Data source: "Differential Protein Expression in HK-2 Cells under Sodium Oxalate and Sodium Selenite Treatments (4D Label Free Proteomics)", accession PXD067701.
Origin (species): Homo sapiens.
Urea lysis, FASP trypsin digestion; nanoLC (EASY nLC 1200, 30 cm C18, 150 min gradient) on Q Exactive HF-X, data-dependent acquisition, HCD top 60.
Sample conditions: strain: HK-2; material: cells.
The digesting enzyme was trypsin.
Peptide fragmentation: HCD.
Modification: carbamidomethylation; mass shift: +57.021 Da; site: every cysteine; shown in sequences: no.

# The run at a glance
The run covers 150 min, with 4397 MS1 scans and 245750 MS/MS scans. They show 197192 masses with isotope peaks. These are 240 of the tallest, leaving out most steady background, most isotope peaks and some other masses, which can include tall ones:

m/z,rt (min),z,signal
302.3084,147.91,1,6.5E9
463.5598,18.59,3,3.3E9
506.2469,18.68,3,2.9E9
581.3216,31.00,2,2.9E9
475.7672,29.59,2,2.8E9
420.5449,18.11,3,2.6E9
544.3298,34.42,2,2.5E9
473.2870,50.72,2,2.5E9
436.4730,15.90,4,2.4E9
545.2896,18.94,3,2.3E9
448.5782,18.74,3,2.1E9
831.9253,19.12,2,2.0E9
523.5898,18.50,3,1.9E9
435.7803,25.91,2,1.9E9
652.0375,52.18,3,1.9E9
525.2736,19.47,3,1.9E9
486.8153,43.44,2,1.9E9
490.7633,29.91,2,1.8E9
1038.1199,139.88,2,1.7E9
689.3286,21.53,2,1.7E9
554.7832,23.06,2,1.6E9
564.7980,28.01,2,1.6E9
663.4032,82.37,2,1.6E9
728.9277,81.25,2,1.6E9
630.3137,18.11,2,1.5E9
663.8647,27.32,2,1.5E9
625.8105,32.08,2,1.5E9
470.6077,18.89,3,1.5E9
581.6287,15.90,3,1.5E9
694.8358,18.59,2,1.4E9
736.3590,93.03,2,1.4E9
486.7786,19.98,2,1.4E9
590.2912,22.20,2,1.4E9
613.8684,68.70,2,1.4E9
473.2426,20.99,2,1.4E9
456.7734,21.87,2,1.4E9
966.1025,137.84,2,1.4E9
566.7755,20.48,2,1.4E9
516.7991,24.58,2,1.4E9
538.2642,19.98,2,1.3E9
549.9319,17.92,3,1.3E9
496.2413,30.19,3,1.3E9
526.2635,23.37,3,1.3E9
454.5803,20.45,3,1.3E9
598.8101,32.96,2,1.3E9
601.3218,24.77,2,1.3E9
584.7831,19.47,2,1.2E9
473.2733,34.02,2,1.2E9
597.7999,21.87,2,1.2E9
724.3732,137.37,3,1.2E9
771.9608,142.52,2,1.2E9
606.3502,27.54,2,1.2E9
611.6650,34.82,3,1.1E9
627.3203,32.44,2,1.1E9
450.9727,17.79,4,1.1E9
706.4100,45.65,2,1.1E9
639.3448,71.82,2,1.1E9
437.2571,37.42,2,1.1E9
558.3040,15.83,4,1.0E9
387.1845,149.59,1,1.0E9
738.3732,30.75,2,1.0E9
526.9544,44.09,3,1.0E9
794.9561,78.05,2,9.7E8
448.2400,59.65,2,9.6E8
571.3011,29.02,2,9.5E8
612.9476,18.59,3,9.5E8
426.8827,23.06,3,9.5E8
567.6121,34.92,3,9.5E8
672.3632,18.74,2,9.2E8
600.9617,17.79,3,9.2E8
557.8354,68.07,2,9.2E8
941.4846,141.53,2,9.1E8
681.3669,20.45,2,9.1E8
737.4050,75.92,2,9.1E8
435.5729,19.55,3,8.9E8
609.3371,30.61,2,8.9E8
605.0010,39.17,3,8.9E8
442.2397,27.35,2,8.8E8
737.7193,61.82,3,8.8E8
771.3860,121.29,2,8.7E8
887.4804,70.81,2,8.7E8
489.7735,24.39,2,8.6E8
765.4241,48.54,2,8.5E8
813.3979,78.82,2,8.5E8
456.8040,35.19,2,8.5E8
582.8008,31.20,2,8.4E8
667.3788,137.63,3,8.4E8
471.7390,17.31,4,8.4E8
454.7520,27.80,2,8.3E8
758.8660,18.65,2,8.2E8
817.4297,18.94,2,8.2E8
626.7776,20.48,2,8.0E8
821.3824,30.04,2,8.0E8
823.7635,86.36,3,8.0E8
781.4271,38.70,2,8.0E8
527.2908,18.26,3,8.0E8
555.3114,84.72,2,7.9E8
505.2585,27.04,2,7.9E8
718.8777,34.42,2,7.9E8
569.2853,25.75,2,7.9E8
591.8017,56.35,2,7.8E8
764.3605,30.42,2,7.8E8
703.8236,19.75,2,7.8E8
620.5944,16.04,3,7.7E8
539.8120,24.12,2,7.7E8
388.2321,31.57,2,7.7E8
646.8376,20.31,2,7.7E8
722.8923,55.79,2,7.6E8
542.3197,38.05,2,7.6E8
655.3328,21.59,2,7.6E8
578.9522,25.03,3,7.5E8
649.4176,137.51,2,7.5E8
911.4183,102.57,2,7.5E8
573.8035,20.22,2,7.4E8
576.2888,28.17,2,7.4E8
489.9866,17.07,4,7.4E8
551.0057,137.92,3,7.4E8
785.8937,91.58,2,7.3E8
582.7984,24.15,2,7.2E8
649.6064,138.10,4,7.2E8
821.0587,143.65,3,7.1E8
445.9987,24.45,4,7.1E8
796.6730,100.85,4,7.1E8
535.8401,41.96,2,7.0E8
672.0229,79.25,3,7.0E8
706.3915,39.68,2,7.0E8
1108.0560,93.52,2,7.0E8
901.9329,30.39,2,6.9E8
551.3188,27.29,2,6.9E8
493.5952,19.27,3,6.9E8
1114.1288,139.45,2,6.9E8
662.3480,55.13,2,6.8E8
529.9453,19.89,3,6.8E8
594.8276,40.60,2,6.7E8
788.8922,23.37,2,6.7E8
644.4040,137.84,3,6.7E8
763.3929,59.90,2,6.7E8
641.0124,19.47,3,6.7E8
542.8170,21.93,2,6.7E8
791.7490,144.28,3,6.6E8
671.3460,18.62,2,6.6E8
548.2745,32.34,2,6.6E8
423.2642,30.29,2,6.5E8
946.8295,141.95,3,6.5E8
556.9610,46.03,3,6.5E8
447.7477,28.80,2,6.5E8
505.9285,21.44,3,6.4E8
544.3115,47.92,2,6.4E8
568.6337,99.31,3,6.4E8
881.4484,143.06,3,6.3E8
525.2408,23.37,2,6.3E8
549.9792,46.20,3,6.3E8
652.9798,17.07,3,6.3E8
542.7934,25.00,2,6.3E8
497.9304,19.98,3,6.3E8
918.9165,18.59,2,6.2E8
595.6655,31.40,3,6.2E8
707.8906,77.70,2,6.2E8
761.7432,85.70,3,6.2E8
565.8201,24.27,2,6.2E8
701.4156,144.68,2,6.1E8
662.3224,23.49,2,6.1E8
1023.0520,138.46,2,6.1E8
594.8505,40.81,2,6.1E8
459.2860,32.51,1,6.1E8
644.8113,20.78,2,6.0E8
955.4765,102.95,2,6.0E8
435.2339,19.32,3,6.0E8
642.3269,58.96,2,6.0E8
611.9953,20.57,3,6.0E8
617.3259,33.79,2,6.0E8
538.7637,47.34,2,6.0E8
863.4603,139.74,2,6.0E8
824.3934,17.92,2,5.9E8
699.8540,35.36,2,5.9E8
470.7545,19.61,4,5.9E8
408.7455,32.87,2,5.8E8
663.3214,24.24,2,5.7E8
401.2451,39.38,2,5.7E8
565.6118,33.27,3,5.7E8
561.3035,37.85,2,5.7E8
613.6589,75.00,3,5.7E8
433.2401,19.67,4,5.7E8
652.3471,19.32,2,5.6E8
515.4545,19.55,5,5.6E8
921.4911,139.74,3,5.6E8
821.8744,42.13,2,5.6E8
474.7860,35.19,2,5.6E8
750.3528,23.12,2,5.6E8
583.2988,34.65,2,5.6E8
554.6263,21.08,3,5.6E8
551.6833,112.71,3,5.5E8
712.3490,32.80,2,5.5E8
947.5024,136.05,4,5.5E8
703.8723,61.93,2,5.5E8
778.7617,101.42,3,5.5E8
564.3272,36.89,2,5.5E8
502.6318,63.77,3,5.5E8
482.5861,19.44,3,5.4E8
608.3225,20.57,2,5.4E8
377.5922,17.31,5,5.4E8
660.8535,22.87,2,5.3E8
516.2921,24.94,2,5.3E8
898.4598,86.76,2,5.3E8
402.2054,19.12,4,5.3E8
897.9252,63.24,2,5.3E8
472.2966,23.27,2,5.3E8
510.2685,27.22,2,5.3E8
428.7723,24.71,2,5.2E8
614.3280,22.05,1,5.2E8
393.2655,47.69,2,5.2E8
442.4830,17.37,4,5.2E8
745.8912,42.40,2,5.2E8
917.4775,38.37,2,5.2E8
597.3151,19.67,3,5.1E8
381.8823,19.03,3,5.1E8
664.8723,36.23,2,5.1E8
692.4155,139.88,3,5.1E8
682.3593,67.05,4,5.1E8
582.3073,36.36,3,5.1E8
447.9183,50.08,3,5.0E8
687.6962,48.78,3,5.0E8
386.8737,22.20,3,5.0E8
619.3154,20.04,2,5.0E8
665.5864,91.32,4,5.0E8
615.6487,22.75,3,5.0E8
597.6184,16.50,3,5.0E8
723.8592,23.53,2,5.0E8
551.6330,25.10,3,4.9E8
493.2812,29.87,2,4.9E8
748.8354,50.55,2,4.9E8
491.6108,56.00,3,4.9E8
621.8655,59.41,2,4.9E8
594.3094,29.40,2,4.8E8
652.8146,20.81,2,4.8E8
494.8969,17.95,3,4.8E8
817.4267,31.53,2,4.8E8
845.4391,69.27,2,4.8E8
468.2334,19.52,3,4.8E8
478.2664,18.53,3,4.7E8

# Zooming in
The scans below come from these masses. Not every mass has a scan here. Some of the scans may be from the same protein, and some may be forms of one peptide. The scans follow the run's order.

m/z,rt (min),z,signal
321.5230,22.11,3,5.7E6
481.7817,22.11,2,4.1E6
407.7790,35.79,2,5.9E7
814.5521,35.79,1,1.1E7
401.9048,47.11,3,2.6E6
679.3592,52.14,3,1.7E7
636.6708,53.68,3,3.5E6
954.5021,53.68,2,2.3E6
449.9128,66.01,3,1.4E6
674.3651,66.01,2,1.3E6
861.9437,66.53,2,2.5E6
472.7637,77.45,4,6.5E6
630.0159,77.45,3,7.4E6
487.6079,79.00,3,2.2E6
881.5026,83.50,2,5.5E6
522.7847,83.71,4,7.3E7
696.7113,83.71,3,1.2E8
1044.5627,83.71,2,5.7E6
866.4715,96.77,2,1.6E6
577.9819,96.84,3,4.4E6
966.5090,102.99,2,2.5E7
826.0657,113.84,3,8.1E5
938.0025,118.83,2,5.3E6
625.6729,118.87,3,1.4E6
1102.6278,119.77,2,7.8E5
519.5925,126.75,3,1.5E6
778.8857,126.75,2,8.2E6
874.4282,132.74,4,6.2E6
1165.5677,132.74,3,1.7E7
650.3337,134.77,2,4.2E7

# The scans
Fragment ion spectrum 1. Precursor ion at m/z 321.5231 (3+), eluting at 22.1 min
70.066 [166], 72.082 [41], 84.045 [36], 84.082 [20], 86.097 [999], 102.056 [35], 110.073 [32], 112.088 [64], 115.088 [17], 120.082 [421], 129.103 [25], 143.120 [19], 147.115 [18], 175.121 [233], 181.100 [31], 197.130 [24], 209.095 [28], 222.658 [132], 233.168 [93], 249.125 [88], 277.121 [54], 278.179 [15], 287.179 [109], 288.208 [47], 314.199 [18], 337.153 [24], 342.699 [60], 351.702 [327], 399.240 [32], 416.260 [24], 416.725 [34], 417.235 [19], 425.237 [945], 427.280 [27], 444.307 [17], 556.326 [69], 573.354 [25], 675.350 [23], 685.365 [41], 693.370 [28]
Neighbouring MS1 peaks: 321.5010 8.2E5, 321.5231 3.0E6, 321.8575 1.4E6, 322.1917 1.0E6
Candidates:
1) LFEELRR	99%
From: Pyruvate kinase PKM (PKM, P14618) (or a close relative)
What each peak is:
84.045: immonium E-H2O
86.097: immonium L/I
102.056: immonium E
112.088: immonium R-NH3
120.082: immonium F
175.121: y1
222.658: y3++
233.168: a2
249.125: FE-CO internal
277.121: FE internal
278.179: y4-H2O++
287.179: y4++
314.199: y2-NH3
342.699: y5-H2O++
351.702: y5++
399.240: ELR internal
416.725: y6-NH3++
425.237: y6++
427.280: y3-NH3
444.307: y3
556.326: y4-NH3
573.354: y4
685.365: y5-NH3

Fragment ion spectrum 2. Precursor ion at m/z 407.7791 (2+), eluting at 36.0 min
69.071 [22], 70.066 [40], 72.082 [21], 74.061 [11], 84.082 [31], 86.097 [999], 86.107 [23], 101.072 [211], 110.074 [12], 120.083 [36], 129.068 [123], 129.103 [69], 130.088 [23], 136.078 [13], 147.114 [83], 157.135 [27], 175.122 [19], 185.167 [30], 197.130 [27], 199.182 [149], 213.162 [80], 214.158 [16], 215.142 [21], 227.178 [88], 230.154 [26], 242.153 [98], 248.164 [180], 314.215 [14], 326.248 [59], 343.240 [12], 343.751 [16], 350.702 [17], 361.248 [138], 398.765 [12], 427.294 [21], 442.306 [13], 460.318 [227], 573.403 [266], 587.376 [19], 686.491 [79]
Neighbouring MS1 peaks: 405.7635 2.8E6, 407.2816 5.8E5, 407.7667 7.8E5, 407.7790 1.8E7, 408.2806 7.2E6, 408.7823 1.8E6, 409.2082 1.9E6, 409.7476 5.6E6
Candidates:
1) GAIIVLTK	99%
From: Pyruvate kinase PKM (PKM, P14618)
What each peak is:
72.082: immonium V
74.061: immonium T
84.082: immonium K-NH3
86.097: immonium L/I
101.072: a2
129.068: b2
129.103: y1-H2O
130.088: y1-NH3
147.114: y1
185.167: IV-CO internal
197.130: LT-H2O internal
199.182: II-CO internal
213.162: IV internal
214.158: a3
215.142: LT internal
227.178: II internal
230.154: y2-H2O
242.153: b3
248.164: y2
326.248: IIV internal
343.240: y3-H2O
343.751: y6++
361.248: y3
427.294: IVLT internal
442.306: y4-H2O
460.318: y4
573.403: y5
686.491: y6

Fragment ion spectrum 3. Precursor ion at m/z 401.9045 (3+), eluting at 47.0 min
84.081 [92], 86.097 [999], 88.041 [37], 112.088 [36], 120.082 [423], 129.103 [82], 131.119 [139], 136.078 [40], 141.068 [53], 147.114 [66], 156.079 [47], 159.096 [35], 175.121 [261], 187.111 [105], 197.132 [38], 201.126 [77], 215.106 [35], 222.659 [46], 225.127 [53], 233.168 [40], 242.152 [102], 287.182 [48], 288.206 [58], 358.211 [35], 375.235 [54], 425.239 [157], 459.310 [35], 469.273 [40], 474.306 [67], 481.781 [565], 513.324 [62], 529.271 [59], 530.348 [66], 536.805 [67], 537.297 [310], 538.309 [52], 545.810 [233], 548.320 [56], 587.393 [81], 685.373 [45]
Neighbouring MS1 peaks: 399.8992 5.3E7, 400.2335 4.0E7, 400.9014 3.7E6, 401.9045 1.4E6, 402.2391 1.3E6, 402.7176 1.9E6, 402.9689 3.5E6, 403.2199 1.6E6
Relative to scan 1, the neutral mass is about 241.14 Da heavier. Recurring here: scan 1's y1, y3++, y4++ and y6++.
Candidates:
1) LQLFEELRR	99%
From: Pyruvate kinase PKM (PKM, P14618)
What each peak is:
86.097: immonium L/I
112.088: immonium R-NH3
120.082: immonium F
175.121: y1
222.659: y3++
225.127: b2-NH3
242.152: b2
287.182: y4++
425.239: y6++
481.781: y7++
536.805: y8-H2O++
537.297: y8-NH3++
545.810: y8++
685.373: y5-NH3

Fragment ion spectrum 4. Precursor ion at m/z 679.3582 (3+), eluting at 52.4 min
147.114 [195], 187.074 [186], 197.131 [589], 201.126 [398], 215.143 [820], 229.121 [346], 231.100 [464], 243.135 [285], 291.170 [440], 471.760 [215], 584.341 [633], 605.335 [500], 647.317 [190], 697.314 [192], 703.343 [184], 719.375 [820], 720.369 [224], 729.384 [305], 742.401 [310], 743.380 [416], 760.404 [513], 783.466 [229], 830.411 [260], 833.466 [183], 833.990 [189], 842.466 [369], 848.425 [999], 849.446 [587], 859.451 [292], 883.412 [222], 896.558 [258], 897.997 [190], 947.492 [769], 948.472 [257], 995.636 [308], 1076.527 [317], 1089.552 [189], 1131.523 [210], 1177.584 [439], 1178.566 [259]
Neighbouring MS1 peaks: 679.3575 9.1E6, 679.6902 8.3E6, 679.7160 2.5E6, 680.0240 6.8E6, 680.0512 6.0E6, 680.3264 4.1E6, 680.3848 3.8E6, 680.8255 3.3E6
Candidates:
1) QKGADFLVTEVENGGSLGSK	99%
From: Pyruvate kinase PKM (PKM, P14618)
What each peak is:
147.114: y1
187.074: AD internal
201.126: VT internal
229.121: EV internal
231.100: TE internal
291.170: y3
471.760: b9-H2O++
605.335: y7
647.317: b6
719.375: y8
742.401: b7-H2O
743.380: b7-NH3
760.404: b7
830.411: y9-H2O
848.425: y9
859.451: b8
947.492: y10
1076.527: y11
1089.552: b10
1177.584: y12

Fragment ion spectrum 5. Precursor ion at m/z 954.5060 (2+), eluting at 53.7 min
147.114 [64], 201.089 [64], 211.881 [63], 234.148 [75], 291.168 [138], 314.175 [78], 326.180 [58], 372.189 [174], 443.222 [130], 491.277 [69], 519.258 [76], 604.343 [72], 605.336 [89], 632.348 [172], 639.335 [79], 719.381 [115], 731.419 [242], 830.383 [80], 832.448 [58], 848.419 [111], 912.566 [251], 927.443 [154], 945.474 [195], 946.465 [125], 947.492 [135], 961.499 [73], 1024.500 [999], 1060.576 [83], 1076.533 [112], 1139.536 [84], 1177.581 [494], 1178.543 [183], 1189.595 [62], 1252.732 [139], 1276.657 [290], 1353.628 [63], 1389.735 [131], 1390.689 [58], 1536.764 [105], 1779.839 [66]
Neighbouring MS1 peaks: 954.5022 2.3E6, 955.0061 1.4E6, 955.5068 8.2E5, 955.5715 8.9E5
Against scan 4, the neutral mass is about 128.06 Da lighter. The peaks in common include that scan's y1, y3, y7, y8, y9, y10, y11 and y12. Moved by the same mass: that scan's b6 to 519.258 (b5 here), b7 to 632.348 (b6 here), b10 to 961.499 (b9 here).
Candidates:
1) KGADFLVTEVENGGSLGSK	99%
From: Pyruvate kinase PKM (PKM, P14618)
What each peak is:
147.114: y1
234.148: y2
291.168: y3
372.189: b4
491.277: y5
519.258: b5
605.336: y7
632.348: b6
719.381: y8
731.419: b7
832.448: b8
848.419: y9
945.474: p-H2O++
947.492: y10
961.499: b9
1060.576: b10
1076.533: y11
1177.581: y12
1189.595: b11
1276.657: y13
1389.735: y14

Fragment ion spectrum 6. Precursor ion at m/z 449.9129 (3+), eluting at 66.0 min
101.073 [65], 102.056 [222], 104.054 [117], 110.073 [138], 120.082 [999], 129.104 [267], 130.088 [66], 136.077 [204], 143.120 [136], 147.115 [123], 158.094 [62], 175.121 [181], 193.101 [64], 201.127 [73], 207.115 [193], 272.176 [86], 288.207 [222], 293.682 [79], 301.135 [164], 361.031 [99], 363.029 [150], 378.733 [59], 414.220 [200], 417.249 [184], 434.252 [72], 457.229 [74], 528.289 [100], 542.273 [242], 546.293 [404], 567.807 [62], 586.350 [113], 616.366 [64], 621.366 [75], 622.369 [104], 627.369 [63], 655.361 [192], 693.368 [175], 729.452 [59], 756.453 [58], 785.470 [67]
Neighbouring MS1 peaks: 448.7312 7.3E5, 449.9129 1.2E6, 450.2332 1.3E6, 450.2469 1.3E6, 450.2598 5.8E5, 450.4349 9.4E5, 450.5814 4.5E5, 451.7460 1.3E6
Candidates:
1) YHLQLFEELR	99%
From: Pyruvate kinase PKM (PKM, P14618)
What each peak is:
101.073: immonium Q
102.056: immonium E
110.073: immonium H
120.082: immonium F
136.077: immonium Y
158.094: y1-NH3
175.121: y1
288.207: y2
301.135: b2
414.220: b3
417.249: y3
457.229: b7-H2O++
528.289: y4-H2O
542.273: b4
546.293: y4
627.369: a5
655.361: b5
693.368: y5

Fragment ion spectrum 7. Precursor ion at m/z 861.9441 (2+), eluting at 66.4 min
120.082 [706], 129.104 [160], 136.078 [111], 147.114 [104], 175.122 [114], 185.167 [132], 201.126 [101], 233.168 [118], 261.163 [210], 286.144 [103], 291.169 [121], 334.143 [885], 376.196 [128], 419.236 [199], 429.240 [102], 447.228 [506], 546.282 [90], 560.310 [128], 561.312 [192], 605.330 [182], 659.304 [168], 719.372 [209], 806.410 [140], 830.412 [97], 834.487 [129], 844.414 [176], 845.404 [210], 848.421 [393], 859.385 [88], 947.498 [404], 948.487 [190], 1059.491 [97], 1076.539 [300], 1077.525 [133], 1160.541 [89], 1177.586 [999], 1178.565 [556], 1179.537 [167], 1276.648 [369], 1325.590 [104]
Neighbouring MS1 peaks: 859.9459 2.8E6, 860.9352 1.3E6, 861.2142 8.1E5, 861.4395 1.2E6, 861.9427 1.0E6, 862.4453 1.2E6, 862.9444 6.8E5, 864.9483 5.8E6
Against scan 5, this peptide measures about 185.12 Da lighter. Recurring here: that scan's y3, y7, y8, y9, y10, y11, y12 and y13. Moved by the same mass: scan 5's b5 to 334.143 (b3 here), b6 to 447.228 (b4 here).
Candidates:
1) ADFLVTEVENGGSLGSK	99%
From: Pyruvate kinase PKM (PKM, P14618)
What each peak is:
120.082: immonium F
129.104: y1-H2O
147.114: y1
201.126: VT internal
233.168: FL-CO internal
261.163: FL internal
291.169: y3
334.143: b3
419.236: a4
429.240: VTEV internal
447.228: b4
605.330: y7
719.372: y8
830.412: y9-H2O
848.421: y9
947.498: y10
1076.539: y11
1160.541: y12-NH3
1177.586: y12
1276.648: y13

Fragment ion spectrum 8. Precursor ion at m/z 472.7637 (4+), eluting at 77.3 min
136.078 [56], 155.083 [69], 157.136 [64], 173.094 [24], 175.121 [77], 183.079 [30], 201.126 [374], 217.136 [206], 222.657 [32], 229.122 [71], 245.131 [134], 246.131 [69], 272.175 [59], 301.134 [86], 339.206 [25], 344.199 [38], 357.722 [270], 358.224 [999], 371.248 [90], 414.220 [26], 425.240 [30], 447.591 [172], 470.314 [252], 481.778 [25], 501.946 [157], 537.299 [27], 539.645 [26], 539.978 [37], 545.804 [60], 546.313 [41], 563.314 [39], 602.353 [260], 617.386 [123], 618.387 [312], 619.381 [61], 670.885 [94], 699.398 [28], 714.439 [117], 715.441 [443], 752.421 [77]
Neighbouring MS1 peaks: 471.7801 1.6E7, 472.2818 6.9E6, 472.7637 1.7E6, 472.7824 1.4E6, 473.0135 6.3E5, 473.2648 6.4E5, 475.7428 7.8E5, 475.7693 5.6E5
Compared with scan 3, the neutral mass is about 684.33 Da heavier. The peaks in common include that scan's y1, y3++, y6++, y7++ and y8++.
Candidates:
1) EAAIYHLQLFEELRR	99%
From: Pyruvate kinase PKM (PKM, P14618)
What each peak is:
136.078: immonium Y
173.094: a2
175.121: y1
183.079: b2-H2O
222.657: y3++
414.220: IYH internal
425.240: y6++
447.591: y10+++
481.778: y7++
501.946: y11+++
537.299: y8-NH3++
539.645: y12+++
539.978: y12+++ isotope
545.804: y8++
563.314: y13+++
602.353: y9++
670.885: y10++
752.421: y11++

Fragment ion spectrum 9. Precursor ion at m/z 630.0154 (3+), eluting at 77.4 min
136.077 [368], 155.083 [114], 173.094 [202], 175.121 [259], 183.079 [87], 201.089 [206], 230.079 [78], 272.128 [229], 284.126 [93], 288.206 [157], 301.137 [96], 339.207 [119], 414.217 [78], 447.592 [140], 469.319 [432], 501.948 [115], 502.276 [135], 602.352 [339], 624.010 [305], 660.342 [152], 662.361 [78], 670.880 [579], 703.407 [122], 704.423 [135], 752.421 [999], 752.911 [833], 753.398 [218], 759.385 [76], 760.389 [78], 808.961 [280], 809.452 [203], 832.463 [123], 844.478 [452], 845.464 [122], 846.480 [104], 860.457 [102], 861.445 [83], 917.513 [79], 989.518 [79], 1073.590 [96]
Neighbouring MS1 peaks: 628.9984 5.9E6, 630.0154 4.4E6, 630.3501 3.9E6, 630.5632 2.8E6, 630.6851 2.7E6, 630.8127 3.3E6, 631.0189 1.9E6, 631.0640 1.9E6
The same neutral mass as scan 8, in a different charge state and at about the same time. Recurring here: scan 8's y1, y9++, y10++ and y11++.
Candidates:
1) EAAIYHLQLFEELRR	90%
From: Pyruvate kinase PKM (PKM, P14618)
What each peak is:
136.077: immonium Y
173.094: a2
175.121: y1
183.079: b2-H2O
201.089: b2
272.128: b3
414.217: IYH internal
602.352: y9++
624.010: p-H2O+++
662.361: y10-NH3++
670.880: y10++
752.421: y11++
808.961: y12++
844.478: y13++
1073.590: y8-NH3

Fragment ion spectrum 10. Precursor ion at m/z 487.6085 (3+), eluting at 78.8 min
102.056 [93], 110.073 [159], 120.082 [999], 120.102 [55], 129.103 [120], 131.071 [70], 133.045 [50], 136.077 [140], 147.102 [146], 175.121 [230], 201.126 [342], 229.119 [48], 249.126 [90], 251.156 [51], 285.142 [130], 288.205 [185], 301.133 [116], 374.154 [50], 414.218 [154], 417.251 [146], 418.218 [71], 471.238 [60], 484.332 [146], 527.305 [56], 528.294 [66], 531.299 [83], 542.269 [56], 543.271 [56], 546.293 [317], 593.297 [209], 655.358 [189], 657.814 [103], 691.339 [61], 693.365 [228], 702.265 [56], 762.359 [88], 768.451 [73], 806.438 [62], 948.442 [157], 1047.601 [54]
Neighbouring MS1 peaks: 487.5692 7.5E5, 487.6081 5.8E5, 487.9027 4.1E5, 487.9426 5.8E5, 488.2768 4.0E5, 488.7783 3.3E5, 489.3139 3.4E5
Compared with scan 6, this peptide measures about 113.09 Da heavier. Shared peaks include that scan's y1, y2, y3, y4 and y5. Shifted by that mass: that scan's b2 to 414.218 (b3 here), b3 to 527.305 (b4 here), b4 to 655.358 (b5 here), b5 to 768.451 (b6 here).
Candidates:
1) IYHLQLFEELR	99%
From: Pyruvate kinase PKM (PKM, P14618)
What each peak is:
102.056: immonium E
110.073: immonium H
120.082: immonium F
136.077: immonium Y
175.121: y1
251.156: HL internal
288.205: y2
301.133: YH internal
414.218: b3
417.251: y3
527.305: b4
546.293: y4
655.358: b5
693.365: y5
768.451: b6
806.438: y6
1047.601: y8

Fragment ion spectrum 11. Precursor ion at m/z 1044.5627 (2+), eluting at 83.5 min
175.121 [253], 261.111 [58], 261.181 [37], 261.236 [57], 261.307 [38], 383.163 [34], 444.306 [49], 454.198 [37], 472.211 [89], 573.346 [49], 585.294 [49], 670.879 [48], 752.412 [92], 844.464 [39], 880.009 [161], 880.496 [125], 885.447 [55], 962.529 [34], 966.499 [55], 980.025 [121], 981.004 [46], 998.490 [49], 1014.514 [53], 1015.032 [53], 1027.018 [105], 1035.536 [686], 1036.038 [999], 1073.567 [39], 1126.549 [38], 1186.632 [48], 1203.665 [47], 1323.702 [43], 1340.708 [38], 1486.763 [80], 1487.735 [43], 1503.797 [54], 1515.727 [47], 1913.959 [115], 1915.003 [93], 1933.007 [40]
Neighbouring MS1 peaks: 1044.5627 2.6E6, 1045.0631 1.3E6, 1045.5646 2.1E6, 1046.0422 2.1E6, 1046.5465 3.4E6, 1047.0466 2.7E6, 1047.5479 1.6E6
Compared with scan 8, this peptide measures about 200.09 Da heavier. Recurring here: that scan's y1, y10++ and y11++.
Candidates:
1) EAEAAIYHLQLFEELRR	99%
From: Pyruvate kinase PKM (PKM, P14618)
What each peak is:
175.121: y1
383.163: b4-H2O
444.306: y3
454.198: b5-H2O
472.211: b5
573.346: y4
585.294: b6
670.879: y10++
752.412: y11++
844.464: y13++
962.529: y7
980.025: y16++
998.490: b9
1035.536: p-H2O++
1036.038: p-NH3++
1073.567: y8-NH3
1126.549: b10
1203.665: y9
1323.702: y10-NH3
1486.763: y11-NH3
1503.797: y11
1515.727: b13
1913.959: b16

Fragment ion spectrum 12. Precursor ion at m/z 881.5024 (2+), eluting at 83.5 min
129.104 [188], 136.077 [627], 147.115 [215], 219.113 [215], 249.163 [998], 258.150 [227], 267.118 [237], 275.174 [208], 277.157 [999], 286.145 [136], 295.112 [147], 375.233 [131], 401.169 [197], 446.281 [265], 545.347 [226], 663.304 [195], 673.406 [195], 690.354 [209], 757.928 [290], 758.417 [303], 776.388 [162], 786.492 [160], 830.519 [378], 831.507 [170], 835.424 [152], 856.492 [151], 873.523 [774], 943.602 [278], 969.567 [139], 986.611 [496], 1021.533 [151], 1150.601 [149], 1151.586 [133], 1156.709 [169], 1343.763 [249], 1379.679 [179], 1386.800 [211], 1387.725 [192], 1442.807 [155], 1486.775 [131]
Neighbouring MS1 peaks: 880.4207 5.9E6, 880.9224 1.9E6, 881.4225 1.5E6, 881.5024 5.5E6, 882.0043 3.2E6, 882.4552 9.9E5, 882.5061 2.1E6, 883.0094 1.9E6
Candidates:
1) IYVDDGLISLQVK(+43.01)QK	90%
From: Pyruvate kinase PKM (PKM, P14618)
What each peak is:
129.104: y1-H2O
136.077: immonium Y
147.115: y1
249.163: a2
258.150: y2-NH3
275.174: y2
277.157: b2
286.145: DGL internal
401.169: DDGL internal
446.281: y3
545.347: y4
663.304: b6
673.406: y5
776.388: b7
786.492: y6
856.492: y7-NH3
873.523: y7
986.611: y8
1156.709: y10

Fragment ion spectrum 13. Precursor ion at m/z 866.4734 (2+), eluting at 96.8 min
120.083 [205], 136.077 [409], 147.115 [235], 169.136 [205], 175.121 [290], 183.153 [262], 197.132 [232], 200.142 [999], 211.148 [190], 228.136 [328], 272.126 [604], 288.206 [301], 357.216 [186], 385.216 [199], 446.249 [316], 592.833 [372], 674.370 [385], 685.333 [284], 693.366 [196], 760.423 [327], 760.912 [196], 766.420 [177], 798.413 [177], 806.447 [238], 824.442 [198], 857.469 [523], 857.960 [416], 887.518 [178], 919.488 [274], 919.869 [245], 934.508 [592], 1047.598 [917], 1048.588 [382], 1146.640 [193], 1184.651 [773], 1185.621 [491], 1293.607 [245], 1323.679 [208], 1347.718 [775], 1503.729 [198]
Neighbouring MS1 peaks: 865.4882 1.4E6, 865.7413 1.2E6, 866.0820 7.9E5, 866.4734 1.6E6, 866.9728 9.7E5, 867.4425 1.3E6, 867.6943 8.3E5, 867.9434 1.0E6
Against scan 9, this peptide measures about 156.09 Da lighter. The peaks in common include scan 9's b3 and y1. Moved by the same mass, divided by the ion's charge: that scan's y10++ to 592.833 (y9++ here), y11++ to 674.370 (y10++ here), y13++ to 766.420 (y12++ here).
Candidates:
1) EAAIYHLQLFEELR	99%
From: Pyruvate kinase PKM (PKM, P14618)
What each peak is:
120.083: immonium F
136.077: immonium Y
175.121: y1
272.126: b3
288.206: y2
357.216: a4
385.216: b4
592.833: y9++
674.370: y10++
685.333: b6
693.366: y5
766.420: y12++
798.413: b7
806.447: y6
857.469: p-H2O++
857.960: p-NH3++
934.508: y7
1047.598: y8
1184.651: y9
1347.718: y10

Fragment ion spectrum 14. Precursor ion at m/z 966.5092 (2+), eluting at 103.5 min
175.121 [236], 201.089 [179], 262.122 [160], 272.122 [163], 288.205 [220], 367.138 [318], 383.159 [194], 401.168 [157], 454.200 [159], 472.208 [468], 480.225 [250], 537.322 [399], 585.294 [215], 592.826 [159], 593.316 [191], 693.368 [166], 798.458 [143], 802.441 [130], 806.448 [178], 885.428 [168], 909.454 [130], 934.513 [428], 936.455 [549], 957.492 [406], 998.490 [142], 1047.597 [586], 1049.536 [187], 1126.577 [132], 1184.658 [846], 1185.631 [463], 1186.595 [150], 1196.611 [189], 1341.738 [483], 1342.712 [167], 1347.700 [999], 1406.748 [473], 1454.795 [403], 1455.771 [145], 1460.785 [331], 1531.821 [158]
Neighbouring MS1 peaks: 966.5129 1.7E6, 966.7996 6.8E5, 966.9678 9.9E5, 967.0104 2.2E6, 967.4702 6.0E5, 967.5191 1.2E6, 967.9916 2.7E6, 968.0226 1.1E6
Against scan 11, this peptide measures about 156.11 Da lighter. Shared peaks include scan 11's b5, b6, b9 and y1. Shifted by that mass, divided by the ion's charge: that scan's y3 to 288.205 (y2 here), y10++ to 592.826 (y9++ here), y11 to 1347.700 (y10 here).
Candidates:
1) EAEAAIYHLQLFEELR	99%
From: Pyruvate kinase PKM (PKM, P14618)
What each peak is:
175.121: y1
201.089: b2
288.205: y2
383.159: b4-H2O
401.168: b4
454.200: b5-H2O
472.208: b5
585.294: b6
592.826: y9++
693.368: y5
806.448: y6
885.428: b8
934.513: y7
957.492: p-H2O++
998.490: b9
1047.597: y8
1126.577: b10
1184.658: y9
1347.700: y10
1460.785: y11
1531.821: y12

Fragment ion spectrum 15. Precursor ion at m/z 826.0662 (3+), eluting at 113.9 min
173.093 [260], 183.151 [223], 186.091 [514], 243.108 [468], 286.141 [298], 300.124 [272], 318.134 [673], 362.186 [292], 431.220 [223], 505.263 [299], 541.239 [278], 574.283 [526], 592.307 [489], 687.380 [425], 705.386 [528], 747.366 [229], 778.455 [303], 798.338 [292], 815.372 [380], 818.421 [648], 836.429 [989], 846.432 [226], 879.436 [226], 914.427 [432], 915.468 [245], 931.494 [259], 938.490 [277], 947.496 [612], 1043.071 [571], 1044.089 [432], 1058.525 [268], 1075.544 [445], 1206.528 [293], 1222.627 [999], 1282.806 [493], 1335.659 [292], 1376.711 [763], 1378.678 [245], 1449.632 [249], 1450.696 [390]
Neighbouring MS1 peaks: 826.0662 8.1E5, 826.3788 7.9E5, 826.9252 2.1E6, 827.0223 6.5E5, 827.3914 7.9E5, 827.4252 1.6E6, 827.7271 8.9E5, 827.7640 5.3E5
Candidates: none found

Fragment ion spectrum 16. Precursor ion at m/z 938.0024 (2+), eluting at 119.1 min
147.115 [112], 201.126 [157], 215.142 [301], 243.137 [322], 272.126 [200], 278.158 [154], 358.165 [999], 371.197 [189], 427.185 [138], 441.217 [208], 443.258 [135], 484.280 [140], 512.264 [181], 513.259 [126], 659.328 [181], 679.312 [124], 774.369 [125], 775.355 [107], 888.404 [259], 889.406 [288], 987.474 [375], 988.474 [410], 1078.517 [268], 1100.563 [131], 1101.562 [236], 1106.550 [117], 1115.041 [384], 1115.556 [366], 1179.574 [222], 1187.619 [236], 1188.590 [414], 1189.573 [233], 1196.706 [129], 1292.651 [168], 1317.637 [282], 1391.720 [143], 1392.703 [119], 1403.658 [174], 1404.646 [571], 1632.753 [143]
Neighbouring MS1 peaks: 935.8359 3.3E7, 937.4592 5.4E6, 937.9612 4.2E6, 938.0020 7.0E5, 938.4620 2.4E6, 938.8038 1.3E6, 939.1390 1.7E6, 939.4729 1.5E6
Candidates:
1) GDVVIVLTGWRPGSGFTN	90%
From: Pyruvate kinase PKM (PKM, P14618)
What each peak is:
272.126: b3
371.197: b4
484.280: b5
679.312: y7
1078.517: y10
1179.574: y11
1292.651: y12
1391.720: y13

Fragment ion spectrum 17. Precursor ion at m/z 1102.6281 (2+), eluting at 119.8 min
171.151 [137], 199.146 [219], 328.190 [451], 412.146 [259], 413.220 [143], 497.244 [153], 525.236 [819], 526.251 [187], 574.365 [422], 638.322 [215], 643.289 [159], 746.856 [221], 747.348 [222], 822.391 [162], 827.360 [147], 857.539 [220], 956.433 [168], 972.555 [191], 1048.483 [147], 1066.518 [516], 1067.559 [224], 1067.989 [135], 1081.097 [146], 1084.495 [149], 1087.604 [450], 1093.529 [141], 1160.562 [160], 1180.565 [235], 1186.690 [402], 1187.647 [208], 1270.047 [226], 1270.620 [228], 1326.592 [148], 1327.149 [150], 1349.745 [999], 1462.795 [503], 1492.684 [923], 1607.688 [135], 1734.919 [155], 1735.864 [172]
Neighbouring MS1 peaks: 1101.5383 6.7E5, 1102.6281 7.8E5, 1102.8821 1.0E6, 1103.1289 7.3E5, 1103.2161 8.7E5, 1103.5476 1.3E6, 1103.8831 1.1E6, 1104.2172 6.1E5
Candidates: unknown

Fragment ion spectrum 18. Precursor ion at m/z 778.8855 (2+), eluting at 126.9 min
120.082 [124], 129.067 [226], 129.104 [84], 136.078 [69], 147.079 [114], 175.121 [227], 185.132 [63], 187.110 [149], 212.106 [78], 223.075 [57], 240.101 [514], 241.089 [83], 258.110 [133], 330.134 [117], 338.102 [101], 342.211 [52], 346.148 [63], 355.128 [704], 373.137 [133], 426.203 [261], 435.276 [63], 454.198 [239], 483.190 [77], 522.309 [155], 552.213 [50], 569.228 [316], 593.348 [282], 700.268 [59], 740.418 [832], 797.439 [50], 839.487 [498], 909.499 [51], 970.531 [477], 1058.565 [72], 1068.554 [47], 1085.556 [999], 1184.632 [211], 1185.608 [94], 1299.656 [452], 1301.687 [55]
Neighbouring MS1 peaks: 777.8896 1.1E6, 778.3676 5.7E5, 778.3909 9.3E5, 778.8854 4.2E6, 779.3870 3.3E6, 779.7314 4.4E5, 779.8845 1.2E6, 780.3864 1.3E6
Candidates:
1) EQDVDMVFASFIR	99%
From: Pyruvate kinase PKM (PKM, P14618)
What each peak is:
120.082: immonium F
175.121: y1
240.101: b2-H2O
258.110: b2
330.134: DVD internal
346.148: VDM internal
355.128: b3-H2O
373.137: b3
435.276: y3
454.198: b4-H2O
522.309: y4
569.228: b5-H2O
593.348: y5
700.268: b6-H2O
740.418: y6
839.487: y7
970.531: y8
1085.556: y9
1184.632: y10
1299.656: y11

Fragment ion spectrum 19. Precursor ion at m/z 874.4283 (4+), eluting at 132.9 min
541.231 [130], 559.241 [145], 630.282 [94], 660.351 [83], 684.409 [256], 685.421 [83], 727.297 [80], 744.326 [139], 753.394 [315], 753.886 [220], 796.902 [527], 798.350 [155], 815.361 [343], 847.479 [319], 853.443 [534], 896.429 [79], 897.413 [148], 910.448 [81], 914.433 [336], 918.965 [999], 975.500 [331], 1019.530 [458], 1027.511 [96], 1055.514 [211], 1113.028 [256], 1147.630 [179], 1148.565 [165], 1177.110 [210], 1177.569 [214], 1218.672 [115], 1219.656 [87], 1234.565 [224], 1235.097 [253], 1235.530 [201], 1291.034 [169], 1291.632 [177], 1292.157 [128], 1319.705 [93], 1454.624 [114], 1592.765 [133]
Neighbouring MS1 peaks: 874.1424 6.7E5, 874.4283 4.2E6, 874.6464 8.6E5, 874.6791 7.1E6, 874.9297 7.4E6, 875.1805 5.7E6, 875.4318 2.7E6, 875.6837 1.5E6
Candidates:
1) AEGSDVANAVLDGADCIMLSGETAKGDYPLEAVR	99%
From: Pyruvate kinase PKM (PKM, P14618)
What each peak is:
541.231: b6-H2O
559.241: b6
630.282: b7
660.351: y12++
684.409: y6
727.297: b8-NH3
744.326: b8
753.394: y14++
796.902: y15++
815.361: b9
847.479: y7
853.443: y16++
896.429: b10-H2O
897.413: b10-NH3
910.448: y17-NH3++
914.433: b10
918.965: y17++
975.500: y18++
1019.530: y9
1027.511: b11
1055.514: y19++
1113.028: y20++
1147.630: y10
1148.565: y21++
1218.672: y11
1234.565: y23++
1319.705: y12
1454.624: b29++
1592.765: y15

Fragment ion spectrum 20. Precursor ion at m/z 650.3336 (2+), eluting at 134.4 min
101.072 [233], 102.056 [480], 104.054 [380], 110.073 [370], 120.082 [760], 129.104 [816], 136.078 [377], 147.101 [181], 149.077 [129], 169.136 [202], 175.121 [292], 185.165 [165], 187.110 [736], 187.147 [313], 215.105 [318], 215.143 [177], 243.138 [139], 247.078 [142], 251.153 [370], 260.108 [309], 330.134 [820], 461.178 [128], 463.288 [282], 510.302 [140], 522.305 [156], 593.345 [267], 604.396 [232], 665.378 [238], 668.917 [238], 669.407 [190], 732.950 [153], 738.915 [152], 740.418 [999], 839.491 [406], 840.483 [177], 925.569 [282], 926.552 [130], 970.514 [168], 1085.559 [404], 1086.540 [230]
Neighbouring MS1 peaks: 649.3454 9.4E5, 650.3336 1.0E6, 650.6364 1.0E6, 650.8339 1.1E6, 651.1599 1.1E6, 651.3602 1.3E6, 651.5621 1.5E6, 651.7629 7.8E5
Against scan 18, this peptide measures about 257.10 Da lighter. Recurring here: that scan's y1, y4, y5, y6, y7, y8 and y9.
Candidates:
1) DVDMVFASFIR	99%
From: Pyruvate kinase PKM (PKM, P14618)
What each peak is:
104.054: immonium M
120.082: immonium F
175.121: y1
187.110: a2
215.105: b2
247.078: DM internal
330.134: b3
461.178: b4
522.305: y4
593.345: y5
740.418: y6
839.491: y7
970.514: y8
1085.559: y9

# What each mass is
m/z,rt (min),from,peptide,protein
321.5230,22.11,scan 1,LFEELRR,PKM (or a close relative)
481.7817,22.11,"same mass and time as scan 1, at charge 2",LFEELRR,PKM (or a close relative)
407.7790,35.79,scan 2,GAIIVLTK,PKM
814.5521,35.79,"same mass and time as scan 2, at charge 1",GAIIVLTK,PKM
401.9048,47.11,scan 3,LQLFEELRR,PKM
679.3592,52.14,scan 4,QKGADFLVTEVENGGSLGSK,PKM
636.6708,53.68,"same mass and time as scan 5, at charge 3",KGADFLVTEVENGGSLGSK,PKM
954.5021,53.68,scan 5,KGADFLVTEVENGGSLGSK,PKM
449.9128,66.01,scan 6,YHLQLFEELR,PKM
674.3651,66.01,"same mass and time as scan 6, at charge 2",YHLQLFEELR,PKM
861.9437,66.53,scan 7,ADFLVTEVENGGSLGSK,PKM
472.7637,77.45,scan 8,EAAIYHLQLFEELRR,PKM
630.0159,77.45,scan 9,EAAIYHLQLFEELRR,PKM
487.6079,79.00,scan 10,IYHLQLFEELR,PKM
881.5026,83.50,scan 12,IYVDDGLISLQVK(+43.01)QK,PKM
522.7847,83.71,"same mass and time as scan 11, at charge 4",EAEAAIYHLQLFEELRR,PKM
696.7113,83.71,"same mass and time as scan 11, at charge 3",EAEAAIYHLQLFEELRR,PKM
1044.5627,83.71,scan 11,EAEAAIYHLQLFEELRR,PKM
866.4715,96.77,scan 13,EAAIYHLQLFEELR,PKM
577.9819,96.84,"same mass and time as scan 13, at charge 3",EAAIYHLQLFEELR,PKM
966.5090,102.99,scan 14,EAEAAIYHLQLFEELR,PKM
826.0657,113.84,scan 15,not assigned,-
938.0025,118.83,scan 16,GDVVIVLTGWRPGSGFTN,PKM
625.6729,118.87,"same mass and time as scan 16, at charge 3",GDVVIVLTGWRPGSGFTN,PKM
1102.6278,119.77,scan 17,not assigned,-
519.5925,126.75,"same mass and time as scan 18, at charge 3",EQDVDMVFASFIR,PKM
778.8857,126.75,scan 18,EQDVDMVFASFIR,PKM
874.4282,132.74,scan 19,AEGSDVANAVLDGADCIMLSGETAKGDYPLEAVR,PKM
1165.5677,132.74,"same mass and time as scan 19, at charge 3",AEGSDVANAVLDGADCIMLSGETAKGDYPLEAVR,PKM
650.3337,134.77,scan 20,DVDMVFASFIR,PKM

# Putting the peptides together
- Scans 1, 2, 3, 4, 5, 6, 7, 8, 9, 10, 11, 12, 13, 14, 16, 18, 19 and 20: 17 peptides of Pyruvate kinase PKM (PKM, P14618). These scans cover residues 174-206, 234-246, 343-376, 384-400, 426-433 and 506-523 of its 531 residues. 1 of the peptides could also come from a close relative.